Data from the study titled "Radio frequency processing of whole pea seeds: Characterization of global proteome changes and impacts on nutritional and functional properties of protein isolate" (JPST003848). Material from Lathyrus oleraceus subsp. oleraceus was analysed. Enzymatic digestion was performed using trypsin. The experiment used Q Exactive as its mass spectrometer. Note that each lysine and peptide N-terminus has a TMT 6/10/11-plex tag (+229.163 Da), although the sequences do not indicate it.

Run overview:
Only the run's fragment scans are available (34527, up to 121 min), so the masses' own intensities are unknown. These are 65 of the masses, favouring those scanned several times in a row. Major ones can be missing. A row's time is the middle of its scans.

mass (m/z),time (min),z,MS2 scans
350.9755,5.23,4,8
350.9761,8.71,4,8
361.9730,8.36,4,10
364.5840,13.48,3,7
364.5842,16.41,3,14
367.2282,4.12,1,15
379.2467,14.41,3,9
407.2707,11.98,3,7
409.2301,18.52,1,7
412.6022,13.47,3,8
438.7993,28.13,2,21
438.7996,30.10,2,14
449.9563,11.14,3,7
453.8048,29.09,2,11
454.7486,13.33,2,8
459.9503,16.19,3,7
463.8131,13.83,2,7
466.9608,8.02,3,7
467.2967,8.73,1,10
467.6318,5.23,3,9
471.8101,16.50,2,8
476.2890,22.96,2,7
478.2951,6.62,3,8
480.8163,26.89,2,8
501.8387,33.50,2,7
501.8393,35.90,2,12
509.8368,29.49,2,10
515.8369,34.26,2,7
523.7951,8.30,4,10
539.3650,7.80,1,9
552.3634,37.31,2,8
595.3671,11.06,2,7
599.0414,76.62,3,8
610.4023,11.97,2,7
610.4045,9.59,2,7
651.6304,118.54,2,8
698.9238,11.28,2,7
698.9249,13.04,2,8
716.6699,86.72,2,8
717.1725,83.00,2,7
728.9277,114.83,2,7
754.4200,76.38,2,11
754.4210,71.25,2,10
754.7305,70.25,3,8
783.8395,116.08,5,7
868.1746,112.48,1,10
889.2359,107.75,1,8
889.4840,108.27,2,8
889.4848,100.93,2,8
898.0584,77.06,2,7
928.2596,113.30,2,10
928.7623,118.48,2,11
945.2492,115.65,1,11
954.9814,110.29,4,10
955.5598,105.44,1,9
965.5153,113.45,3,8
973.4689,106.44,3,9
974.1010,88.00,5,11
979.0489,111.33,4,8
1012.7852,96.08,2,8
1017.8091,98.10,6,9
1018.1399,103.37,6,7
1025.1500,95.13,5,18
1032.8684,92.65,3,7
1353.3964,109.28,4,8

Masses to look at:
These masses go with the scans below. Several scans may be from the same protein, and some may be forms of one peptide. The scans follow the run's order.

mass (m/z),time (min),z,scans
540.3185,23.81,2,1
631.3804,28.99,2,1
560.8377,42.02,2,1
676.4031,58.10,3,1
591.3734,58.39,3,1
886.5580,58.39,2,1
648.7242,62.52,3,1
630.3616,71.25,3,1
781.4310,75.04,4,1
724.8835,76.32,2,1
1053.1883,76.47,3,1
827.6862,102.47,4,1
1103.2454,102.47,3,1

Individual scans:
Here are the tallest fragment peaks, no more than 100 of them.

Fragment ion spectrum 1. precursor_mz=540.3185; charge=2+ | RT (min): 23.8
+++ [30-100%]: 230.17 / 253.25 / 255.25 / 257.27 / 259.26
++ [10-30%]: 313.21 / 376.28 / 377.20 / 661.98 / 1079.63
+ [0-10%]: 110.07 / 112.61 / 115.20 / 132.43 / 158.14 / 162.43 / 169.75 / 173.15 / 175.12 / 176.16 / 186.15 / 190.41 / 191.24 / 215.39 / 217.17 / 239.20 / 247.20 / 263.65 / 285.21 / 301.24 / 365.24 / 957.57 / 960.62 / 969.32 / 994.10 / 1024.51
Best match: no peptide assigned

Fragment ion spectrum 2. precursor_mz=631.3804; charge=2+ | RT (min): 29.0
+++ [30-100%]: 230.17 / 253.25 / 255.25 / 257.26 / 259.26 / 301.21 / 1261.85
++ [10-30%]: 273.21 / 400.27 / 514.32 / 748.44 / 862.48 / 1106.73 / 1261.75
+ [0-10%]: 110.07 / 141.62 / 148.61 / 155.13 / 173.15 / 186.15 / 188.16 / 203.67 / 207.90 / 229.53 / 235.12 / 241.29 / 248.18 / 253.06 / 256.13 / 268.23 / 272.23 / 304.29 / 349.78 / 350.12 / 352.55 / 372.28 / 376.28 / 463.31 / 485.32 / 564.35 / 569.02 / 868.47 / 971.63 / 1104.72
Best match: AVNPSTSK
Match probability: 0.99
Also possible: none
Protein: Cleavage polyadenylation factor subunit fip1 (KIW84_051560, A0A9D4WMP9)
Explained peaks: y1 at 376.28, y2 at 463.31, y3 at 564.35, y5 at 748.44, y6 at 862.48, b1 at 301.21, b2 at 400.27, b3 at 514.32, b7-H2O at 868.47, a1 at 273.21, a2 at 372.28, parent at 1261.75, intact tag at 230.17

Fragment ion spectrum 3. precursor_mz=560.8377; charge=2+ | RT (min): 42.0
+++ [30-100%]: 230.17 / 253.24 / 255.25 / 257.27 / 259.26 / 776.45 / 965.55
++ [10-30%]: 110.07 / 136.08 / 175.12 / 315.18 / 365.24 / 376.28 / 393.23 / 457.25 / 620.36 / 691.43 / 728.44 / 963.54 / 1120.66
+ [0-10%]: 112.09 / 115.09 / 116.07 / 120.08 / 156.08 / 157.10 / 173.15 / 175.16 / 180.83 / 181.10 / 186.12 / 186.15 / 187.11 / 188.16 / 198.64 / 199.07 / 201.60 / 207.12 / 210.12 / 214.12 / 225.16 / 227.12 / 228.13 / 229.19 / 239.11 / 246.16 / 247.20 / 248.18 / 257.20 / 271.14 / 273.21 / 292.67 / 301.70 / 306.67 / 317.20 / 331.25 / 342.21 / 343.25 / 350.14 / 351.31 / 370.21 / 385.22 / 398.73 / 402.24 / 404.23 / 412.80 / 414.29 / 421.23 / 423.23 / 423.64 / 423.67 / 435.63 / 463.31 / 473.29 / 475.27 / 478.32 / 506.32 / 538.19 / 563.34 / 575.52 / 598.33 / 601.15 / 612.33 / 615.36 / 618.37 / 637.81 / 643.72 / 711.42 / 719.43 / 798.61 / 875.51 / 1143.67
Best match: YLGGVGVAR
Match probability: 0.99
Also possible: none
Protein: Hypersensitive-induced response protein 4 (KIW84_013176, A0A9D5BJB3)
Explained peaks: y1 at 175.12, y2 at 246.16, y4 at 402.24, y7 at 615.36, y8 at 728.44, b1 at 393.23, b2 at 506.32, b3 at 563.34, b4 at 620.36, b5 at 719.43, b6 at 776.45, b7 at 875.51, y4-NH3 at 385.22, y7-NH3 at 598.33, y8-NH3 at 711.42, a1 at 365.24, a2 at 478.32, a5 at 691.43, parent at 1120.66, internal GGV at 214.12, internal LGG at 228.13, internal GGVG at 271.14, R-NH3 immonium at 112.09, Y immonium at 136.08, intact tag at 230.17

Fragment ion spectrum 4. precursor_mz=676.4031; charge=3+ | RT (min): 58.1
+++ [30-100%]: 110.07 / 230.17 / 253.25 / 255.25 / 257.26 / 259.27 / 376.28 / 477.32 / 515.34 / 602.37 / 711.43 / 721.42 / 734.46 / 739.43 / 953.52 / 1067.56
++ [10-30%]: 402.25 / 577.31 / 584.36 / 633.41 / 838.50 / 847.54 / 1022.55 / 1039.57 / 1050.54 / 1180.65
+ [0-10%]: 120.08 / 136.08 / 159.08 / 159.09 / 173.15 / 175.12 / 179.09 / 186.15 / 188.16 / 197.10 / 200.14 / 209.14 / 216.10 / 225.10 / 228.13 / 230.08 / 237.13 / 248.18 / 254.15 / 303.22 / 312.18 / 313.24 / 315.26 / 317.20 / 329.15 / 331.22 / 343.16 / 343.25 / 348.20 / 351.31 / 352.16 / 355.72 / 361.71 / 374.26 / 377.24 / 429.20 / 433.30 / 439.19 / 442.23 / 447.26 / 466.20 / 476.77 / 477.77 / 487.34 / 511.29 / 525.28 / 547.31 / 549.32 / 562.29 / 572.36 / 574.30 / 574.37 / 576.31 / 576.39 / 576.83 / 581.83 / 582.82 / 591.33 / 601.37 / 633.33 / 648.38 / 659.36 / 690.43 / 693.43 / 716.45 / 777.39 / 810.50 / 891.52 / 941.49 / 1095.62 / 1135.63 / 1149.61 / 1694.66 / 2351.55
Best match: TALSHVDNLITGVTK
Match probability: 0.99
Also possible: none
Protein: 60S ribosomal protein L9 (KIW84_021939, A0A9D4Y9Y6)
Explained peaks: y1 at 376.28, y2 at 477.32, y3 at 576.39, y4 at 633.41, y5 at 734.46, y6 at 847.54, b1 at 331.22, b2 at 402.25, b3 at 515.34, b4 at 602.37, b5 at 739.43, b6 at 838.50, b7 at 953.52, b8 at 1067.56, b9 at 1180.65, y5-H2O at 716.45, b4-H2O at 584.36, b5-H2O at 721.42, b8-NH3 at 1050.54, b8-H2O^2 at 525.28, b9-H2O^2 at 581.83, a1 at 303.22, a2 at 374.26, a3 at 487.34, a4 at 574.37, a5 at 711.43, a6 at 810.50, a8 at 1039.57, internal TG at 159.08, internal SH-CO at 197.10, internal NL-CO at 200.14, internal HV-CO at 209.14, internal SH at 225.10, internal NL at 228.13, internal DN at 230.08, internal HV at 237.13, internal VDN at 329.15, internal DNL at 343.16, internal HVD at 352.16, internal SHVD at 439.19, internal VDNL at 442.23, internal HVDN at 466.20, H immonium at 110.07, intact tag at 230.17

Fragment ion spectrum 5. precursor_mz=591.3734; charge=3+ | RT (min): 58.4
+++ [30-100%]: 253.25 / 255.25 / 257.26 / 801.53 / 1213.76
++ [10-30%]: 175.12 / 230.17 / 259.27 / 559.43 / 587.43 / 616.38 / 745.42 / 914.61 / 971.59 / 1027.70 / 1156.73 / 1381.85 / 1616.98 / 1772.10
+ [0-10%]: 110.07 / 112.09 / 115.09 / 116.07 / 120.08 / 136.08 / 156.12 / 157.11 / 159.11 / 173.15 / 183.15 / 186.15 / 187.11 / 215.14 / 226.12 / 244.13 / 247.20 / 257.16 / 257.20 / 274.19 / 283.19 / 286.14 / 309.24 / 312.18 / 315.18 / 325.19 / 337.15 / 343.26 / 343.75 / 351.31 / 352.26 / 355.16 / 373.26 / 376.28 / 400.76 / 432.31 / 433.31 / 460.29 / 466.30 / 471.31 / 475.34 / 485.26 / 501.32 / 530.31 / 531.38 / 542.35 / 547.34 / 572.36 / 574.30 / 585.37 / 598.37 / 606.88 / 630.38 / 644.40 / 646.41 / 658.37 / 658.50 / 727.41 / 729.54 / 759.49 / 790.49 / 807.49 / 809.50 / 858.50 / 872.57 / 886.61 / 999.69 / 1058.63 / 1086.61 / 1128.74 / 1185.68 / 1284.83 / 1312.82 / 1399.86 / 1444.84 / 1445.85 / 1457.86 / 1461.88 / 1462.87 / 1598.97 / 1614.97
Best match: KVDLLEGVSVVR
Match probability: 0.99
Also possible: none
Protein: 60S ribosomal protein L9 (KIW84_021939, A0A9D4Y9Y6)
Explained peaks: y1 at 175.12, y2 at 274.19, y3 at 373.26, y4 at 460.29, y6 at 616.38, y7 at 745.42, y8 at 858.50, y9 at 971.59, y10 at 1086.61, y11 at 1185.68, b1 at 587.43, b2^2 at 343.75, b3 at 801.53, b4 at 914.61, b5 at 1027.70, b6 at 1156.73, b7 at 1213.76, b8 at 1312.82, b9 at 1399.86, y1-H2O at 157.11, y2-NH3 at 257.16, y6-H2O at 598.37, y7-H2O at 727.41, b9-H2O at 1381.85, b11-H2O^2 at 790.49, a1 at 559.43, a2 at 658.50, a4 at 886.61, a5 at 999.69, a6 at 1128.74, a8 at 1284.83, parent-H2O^3 at 585.37, parent at 1772.10, internal VS-CO at 159.11, internal VS at 187.11, internal GVS-H2O at 226.12, internal GVS at 244.13, internal EGV at 286.14, R-NH3 immonium at 112.09, intact tag at 230.17

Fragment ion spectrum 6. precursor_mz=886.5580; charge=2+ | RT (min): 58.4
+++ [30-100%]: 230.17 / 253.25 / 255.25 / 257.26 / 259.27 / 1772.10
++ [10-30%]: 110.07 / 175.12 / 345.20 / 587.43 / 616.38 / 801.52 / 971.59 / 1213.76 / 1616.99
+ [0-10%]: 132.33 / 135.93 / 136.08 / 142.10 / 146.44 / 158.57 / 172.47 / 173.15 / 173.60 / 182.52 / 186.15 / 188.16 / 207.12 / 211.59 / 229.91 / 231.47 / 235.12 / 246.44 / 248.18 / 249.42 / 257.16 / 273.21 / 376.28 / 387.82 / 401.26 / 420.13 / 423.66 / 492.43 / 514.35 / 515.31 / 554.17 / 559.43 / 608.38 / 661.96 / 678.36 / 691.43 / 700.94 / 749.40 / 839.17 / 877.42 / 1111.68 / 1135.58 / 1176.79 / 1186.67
The same neutral mass as scan 5, at another charge and at about the same time. Shared peaks include that scan's b1, b3, b7, y1, y6 and y9.
Best match: KVDLLEGVSVVR
Match probability: 0.90
Also possible: none
Protein: 60S ribosomal protein L9 (KIW84_021939, A0A9D4Y9Y6)
Explained peaks: y1 at 175.12, y6 at 616.38, y9 at 971.59, b1 at 587.43, b3 at 801.52, b7 at 1213.76, y2-NH3 at 257.16, b9-H2O^2 at 691.43, a1 at 559.43, parent at 1772.10, intact tag at 230.17

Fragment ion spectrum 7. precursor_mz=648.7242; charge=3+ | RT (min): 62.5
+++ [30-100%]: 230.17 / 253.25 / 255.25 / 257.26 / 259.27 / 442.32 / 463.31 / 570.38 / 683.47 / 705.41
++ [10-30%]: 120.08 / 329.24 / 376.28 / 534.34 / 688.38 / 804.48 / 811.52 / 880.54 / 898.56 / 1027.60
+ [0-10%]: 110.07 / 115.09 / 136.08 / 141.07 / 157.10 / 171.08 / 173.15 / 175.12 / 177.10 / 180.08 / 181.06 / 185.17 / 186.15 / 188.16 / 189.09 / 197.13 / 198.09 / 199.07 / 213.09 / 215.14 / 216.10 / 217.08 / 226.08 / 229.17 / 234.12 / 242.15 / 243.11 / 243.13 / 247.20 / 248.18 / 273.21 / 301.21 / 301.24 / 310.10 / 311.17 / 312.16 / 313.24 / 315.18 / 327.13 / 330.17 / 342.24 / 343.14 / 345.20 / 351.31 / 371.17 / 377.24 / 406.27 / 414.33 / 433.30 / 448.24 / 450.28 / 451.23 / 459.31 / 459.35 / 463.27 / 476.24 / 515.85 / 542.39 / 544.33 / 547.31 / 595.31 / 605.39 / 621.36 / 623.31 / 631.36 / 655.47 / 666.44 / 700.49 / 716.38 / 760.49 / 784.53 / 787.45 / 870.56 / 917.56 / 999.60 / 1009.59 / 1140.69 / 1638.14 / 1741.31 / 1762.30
Best match: VIQLQSELVGNASK
Match probability: 0.99
Also possible: none
Protein: THAP4-like heme-binding domain-containing protein (KIW84_061292, A0A9D5A6L1)
Explained peaks: y1 at 376.28, y2 at 463.31, y3 at 534.34, y5 at 705.41, y6 at 804.48, y7 at 917.56, b1 at 329.24, b2 at 442.32, b3 at 570.38, b4 at 683.47, b5 at 811.52, b6 at 898.56, b7 at 1027.60, b8 at 1140.69, y5-NH3 at 688.38, y6-NH3 at 787.45, y7-H2O^2 at 450.28, b4-NH3 at 666.44, b6-H2O at 880.54, b7-H2O at 1009.59, a1 at 301.24, a2 at 414.33, a3 at 542.39, a4 at 655.47, a6 at 870.56, a7 at 999.60, internal VG at 157.10, internal SE-CO at 189.09, internal QS-H2O at 198.09, internal SE-H2O at 199.07, internal EL-CO at 215.14, internal QS at 216.10, internal SE at 217.08, internal IQ at 242.15, internal GNA at 243.11, internal EL at 243.13, internal SEL-H2O at 312.16, internal SEL at 330.17, intact tag at 230.17

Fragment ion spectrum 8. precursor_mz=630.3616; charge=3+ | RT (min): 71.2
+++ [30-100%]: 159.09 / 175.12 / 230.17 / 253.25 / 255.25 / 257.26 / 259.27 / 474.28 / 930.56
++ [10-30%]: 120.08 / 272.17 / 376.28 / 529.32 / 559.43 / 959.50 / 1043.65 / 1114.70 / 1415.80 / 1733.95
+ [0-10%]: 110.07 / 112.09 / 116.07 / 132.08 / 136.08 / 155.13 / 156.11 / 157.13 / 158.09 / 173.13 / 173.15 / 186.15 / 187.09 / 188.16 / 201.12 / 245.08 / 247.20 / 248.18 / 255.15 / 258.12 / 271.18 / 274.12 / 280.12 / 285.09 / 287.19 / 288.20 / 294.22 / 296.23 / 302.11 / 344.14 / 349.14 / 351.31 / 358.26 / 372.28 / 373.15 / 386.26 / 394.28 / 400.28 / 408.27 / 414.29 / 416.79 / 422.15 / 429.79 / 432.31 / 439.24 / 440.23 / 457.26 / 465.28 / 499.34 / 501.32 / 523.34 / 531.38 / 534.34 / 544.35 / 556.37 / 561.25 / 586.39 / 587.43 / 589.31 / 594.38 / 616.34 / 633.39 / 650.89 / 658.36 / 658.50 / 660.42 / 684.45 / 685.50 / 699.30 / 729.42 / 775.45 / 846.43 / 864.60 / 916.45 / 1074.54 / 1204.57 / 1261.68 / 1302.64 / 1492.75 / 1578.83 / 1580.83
Best match: KVEDLAWDWLR
Match probability: 0.99
Also possible: none
Protein: DUF7865 domain-containing protein (KIW84_015443, A0A9D5H0N0)
Explained peaks: y1 at 175.12, y2 at 288.20, y3 at 474.28, y4 at 589.31, y6 at 846.43, y7 at 959.50, y8 at 1074.54, y10 at 1302.64, b1 at 587.43, b1^2 at 294.22, b3^2 at 408.27, b4 at 930.56, b5 at 1043.65, b6 at 1114.70, b7^2 at 650.89, b8 at 1415.80, y1-NH3 at 158.09, y2-NH3 at 271.18, y3-NH3 at 457.26, a1 at 559.43, a2 at 658.50, internal VED at 344.14, internal AWD at 373.15, R-NH3 immonium at 112.09, W immonium at 159.09, intact tag at 230.17

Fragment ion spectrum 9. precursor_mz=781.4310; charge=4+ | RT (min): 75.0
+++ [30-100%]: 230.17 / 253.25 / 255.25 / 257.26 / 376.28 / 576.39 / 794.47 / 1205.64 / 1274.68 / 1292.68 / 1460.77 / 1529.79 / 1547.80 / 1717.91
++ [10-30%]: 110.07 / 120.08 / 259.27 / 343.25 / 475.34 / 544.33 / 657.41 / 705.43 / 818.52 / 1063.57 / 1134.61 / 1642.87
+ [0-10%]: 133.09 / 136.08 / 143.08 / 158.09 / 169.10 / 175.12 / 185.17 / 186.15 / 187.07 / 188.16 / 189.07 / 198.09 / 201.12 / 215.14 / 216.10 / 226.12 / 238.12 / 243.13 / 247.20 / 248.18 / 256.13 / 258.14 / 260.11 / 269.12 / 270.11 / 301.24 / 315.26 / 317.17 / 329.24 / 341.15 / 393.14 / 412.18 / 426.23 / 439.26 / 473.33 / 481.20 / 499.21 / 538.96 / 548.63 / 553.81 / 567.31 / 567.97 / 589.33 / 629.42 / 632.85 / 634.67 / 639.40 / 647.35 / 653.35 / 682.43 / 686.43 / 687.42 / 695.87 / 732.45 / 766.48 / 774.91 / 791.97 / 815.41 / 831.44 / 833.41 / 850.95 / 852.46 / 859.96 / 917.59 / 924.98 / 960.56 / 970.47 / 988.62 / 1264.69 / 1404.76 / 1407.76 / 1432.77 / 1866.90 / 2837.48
Best match: VAGSIHPGDAASPASLGMAAGSAVLETVK
Match probability: 0.99
Also possible: none
Protein: Monothiol glutaredoxin-S17 (KIW84_072936, A0A9D4VMA8)
Explained peaks: y1 at 376.28, y2 at 475.34, y3 at 576.39, y4 at 705.43, y5 at 818.52, y6 at 917.59, y7 at 988.62, b1 at 329.24, b4 at 544.33, b5 at 657.41, b6 at 794.47, b9 at 1063.57, b10 at 1134.61, b11 at 1205.64, b12 at 1292.68, b14 at 1460.77, b15 at 1547.80, b17 at 1717.91, b18^2 at 924.98, y4-H2O at 687.42, b5-H2O at 639.40, b12-H2O at 1274.68, b15-H2O at 1529.79, b16-H2O at 1642.87, a1 at 301.24, a5 at 629.42, a6 at 766.48, a12 at 1264.69, a14 at 1432.77, internal AA at 143.08, internal PA at 169.10, internal DA at 187.07, internal GM at 189.07, internal AGS-H2O at 198.09, internal SI at 201.12, internal LE-CO at 215.14, internal AGS at 216.10, internal ASP-H2O at 238.12, internal LE at 243.13, internal ASP at 256.13, internal GSI at 258.14, internal GMA at 260.11, internal PGD at 270.11, internal PGDA at 341.15, internal PGDAA at 412.18, internal PASLG at 426.23, internal PGDAAS at 499.21, H immonium at 110.07, intact tag at 230.17

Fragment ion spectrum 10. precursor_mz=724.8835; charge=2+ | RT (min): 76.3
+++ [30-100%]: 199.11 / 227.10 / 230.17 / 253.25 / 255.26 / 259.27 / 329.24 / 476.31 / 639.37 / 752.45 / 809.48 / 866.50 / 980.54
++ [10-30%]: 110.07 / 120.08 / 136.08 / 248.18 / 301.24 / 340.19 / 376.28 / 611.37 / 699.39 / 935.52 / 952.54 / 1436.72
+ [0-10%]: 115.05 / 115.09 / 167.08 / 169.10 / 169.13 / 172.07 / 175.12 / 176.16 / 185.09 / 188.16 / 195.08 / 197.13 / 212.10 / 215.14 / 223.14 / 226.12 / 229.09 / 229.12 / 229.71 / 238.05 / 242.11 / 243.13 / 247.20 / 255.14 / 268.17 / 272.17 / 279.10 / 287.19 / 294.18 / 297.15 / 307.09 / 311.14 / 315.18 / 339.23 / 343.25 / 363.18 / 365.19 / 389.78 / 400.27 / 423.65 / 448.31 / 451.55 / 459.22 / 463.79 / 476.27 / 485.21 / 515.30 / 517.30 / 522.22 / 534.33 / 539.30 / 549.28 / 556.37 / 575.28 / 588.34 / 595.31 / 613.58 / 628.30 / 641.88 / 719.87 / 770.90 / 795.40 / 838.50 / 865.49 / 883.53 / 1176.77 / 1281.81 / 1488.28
Best match: none found

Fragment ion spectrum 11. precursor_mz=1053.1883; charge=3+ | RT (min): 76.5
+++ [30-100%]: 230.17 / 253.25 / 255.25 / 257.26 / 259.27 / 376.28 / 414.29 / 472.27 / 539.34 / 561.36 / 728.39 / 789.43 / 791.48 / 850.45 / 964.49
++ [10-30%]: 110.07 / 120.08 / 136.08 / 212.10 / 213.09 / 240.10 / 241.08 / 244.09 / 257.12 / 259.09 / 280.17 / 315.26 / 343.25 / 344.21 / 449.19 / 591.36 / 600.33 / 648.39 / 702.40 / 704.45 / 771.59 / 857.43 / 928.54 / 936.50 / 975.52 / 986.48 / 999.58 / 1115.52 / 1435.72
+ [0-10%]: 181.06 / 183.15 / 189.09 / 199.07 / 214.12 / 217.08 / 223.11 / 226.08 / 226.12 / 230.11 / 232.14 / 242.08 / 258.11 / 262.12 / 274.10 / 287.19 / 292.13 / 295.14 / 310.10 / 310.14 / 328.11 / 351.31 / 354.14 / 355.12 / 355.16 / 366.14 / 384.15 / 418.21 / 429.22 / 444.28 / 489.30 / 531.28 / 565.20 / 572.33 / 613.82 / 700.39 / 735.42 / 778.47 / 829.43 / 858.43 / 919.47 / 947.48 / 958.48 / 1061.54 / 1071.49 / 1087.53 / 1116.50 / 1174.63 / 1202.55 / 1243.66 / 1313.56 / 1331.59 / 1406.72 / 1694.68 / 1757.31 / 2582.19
Best match: LAFSSDNPLSYQTGDQTQWSYYK
Match probability: 0.99
Also possible: none
Protein: Cleavage polyadenylation factor subunit fip1 (KIW84_051560, A0A9D4WMP9)
Explained peaks: y1 at 376.28, y2 at 539.34, y3 at 702.40, y4 at 789.43, y5 at 975.52, b1 at 343.25, b2 at 414.29, b3 at 561.36, b4 at 648.39, b5 at 735.42, b6 at 850.45, b7 at 964.49, b8 at 1061.54, b9 at 1174.63, y5-NH3 at 958.48, b10-H2O at 1243.66, b11-H2O at 1406.72, a1 at 315.26, a7 at 936.50, internal TGD at 274.10, F immonium at 120.08, Y immonium at 136.08, intact tag at 230.17

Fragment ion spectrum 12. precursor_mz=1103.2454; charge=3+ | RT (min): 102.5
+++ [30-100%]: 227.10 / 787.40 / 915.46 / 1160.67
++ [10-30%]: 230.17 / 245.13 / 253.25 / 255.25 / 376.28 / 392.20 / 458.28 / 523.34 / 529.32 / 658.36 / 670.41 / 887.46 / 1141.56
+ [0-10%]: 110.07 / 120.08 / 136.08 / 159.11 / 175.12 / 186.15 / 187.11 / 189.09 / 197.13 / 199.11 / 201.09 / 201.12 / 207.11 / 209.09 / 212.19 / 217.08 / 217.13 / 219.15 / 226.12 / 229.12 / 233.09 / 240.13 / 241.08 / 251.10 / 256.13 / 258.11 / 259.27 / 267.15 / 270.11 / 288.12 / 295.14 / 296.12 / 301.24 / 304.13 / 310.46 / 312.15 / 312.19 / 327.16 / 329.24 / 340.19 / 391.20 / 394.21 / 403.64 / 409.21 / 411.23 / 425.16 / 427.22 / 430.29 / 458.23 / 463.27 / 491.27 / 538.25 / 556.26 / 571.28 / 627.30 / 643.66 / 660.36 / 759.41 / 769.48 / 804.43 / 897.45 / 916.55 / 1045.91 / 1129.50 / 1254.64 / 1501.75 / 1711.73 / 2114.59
Best match: VEAEEQPEISEAYSVSAVPFFVFFK
Match probability: 0.99
Also possible: none
Protein: Monothiol glutaredoxin-S17 (KIW84_072936, A0A9D4VMA8)
Explained peaks: y1 at 376.28, y2 at 523.34, y3 at 670.41, y4 at 769.48, y5 at 916.55, y7 at 1160.67, b1 at 329.24, b2 at 458.28, b3 at 529.32, b4 at 658.36, b5 at 787.40, b6 at 915.46, b8 at 1141.56, b9 at 1254.64, b6-H2O at 897.45, a1 at 301.24, a2 at 430.29, a5 at 759.41, a6 at 887.46, internal SV-CO at 159.11, internal SV at 187.11, internal SE-CO at 189.09, internal VP at 197.13, internal PE-CO at 199.11, internal EA at 201.09, internal IS at 201.12, internal PE-H2O at 209.09, internal SE at 217.08, internal PF-CO at 217.13, internal QP at 226.12, internal PE at 227.10, internal YS-H2O at 233.09, internal PF at 245.13, internal YS at 251.10, internal EQ at 258.11, internal FF-CO at 267.15, internal SEA-H2O at 270.11, internal SEA at 288.12, internal FF at 295.14, internal PEI at 340.19, internal PFF at 392.20, internal PEIS at 427.22, internal VPFF at 491.27, internal PEISE at 556.26, internal PEISEA at 627.30, F immonium at 120.08, Y immonium at 136.08, intact tag at 230.17

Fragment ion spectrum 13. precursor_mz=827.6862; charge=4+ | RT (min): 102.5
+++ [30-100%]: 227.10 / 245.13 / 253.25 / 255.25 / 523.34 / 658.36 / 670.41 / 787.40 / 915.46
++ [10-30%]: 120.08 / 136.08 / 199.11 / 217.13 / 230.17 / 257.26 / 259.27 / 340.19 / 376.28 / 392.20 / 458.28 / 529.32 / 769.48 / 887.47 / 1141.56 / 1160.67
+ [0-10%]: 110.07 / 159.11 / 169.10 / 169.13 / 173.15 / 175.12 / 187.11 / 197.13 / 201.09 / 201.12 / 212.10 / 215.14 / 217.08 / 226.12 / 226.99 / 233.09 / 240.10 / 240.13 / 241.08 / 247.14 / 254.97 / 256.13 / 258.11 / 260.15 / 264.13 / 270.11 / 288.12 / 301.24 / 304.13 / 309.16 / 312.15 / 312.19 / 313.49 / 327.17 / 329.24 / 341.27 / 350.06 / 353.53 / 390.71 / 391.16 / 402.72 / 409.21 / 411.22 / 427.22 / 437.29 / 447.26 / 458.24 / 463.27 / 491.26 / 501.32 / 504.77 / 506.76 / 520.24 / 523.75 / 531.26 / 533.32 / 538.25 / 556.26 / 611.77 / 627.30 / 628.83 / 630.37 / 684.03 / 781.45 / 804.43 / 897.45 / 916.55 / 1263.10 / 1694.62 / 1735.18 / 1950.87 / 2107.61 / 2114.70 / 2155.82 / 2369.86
The same neutral mass as scan 12, at another charge and at about the same time. Shared peaks include that scan's b6, b8, y1, y2, y3, y4, y5 and y7.
Best match: VEAEEQPEISEAYSVSAVPFFVFFK
Match probability: 0.99
Also possible: none
Protein: Monothiol glutaredoxin-S17 (KIW84_072936, A0A9D4VMA8)
Explained peaks: y1 at 376.28, y2 at 523.34, y3 at 670.41, y4 at 769.48, y5 at 916.55, y7 at 1160.67, b1 at 329.24, b2 at 458.28, b3 at 529.32, b4 at 658.36, b5 at 787.40, b6 at 915.46, b8 at 1141.56, b6-H2O at 897.45, a1 at 301.24, a3 at 501.32, a4 at 630.37, a6 at 887.47, internal SV-CO at 159.11, internal SV-H2O at 169.10, internal VP-CO at 169.13, internal SV at 187.11, internal VP at 197.13, internal PE-CO at 199.11, internal EA at 201.09, internal IS at 201.12, internal SE at 217.08, internal PF-CO at 217.13, internal QP at 226.12, internal PE at 227.10, internal EQ-H2O at 240.10, internal PF at 245.13, internal FV at 247.14, internal EQ at 258.11, internal SEA-H2O at 270.11, internal SEA at 288.12, internal PEI at 340.19, internal PFF at 392.20, internal PEIS at 427.22, internal VPFF at 491.26, internal PEISE at 556.26, internal PEISEA at 627.30, F immonium at 120.08, Y immonium at 136.08, intact tag at 230.17

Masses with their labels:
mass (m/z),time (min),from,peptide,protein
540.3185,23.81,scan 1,unassigned,-
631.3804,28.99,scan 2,AVNPSTSK,Cleavage polyadenylation factor subunit fip1 (A0A9D4WMP9)
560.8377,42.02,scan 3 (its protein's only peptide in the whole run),YLGGVGVAR,Hypersensitive-induced response protein 4 (A0A9D5BJB3) (rests on one peptide)
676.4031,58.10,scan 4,TALSHVDNLITGVTK,60S ribosomal protein L9 (A0A9D4Y9Y6)
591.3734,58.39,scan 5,KVDLLEGVSVVR,60S ribosomal protein L9 (A0A9D4Y9Y6)
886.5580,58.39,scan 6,KVDLLEGVSVVR,60S ribosomal protein L9 (A0A9D4Y9Y6)
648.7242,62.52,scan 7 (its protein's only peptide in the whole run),VIQLQSELVGNASK,THAP4-like heme-binding domain-containing protein (A0A9D5A6L1) (rests on one peptide)
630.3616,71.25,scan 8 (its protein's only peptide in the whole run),KVEDLAWDWLR,DUF7865 domain-containing protein (A0A9D5H0N0) (rests on one peptide)
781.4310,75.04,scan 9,VAGSIHPGDAASPASLGMAAGSAVLETVK,Monothiol glutaredoxin-S17 (A0A9D4VMA8)
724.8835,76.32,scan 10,unassigned,-
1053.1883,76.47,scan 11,LAFSSDNPLSYQTGDQTQWSYYK,Cleavage polyadenylation factor subunit fip1 (A0A9D4WMP9)
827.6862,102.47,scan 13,VEAEEQPEISEAYSVSAVPFFVFFK,Monothiol glutaredoxin-S17 (A0A9D4VMA8)
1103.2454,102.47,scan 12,VEAEEQPEISEAYSVSAVPFFVFFK,Monothiol glutaredoxin-S17 (A0A9D4VMA8)

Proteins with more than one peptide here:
- Scans 2 and 11: 2 peptides of Cleavage polyadenylation factor subunit fip1 (KIW84_051560, A0A9D4WMP9). These scans cover residues 179-201 and 211-218 of its 258 residues.
- Scans 4, 5 and 6: 2 peptides of 60S ribosomal protein L9 (KIW84_021939, A0A9D4Y9Y6). These scans cover residues 74-88 and 127-138 of its 192 residues.
- Scans 9, 12 and 13: 2 peptides of Monothiol glutaredoxin-S17 (KIW84_072936, A0A9D4VMA8). These scans cover residues 58-82 and 105-133 of its 490 residues.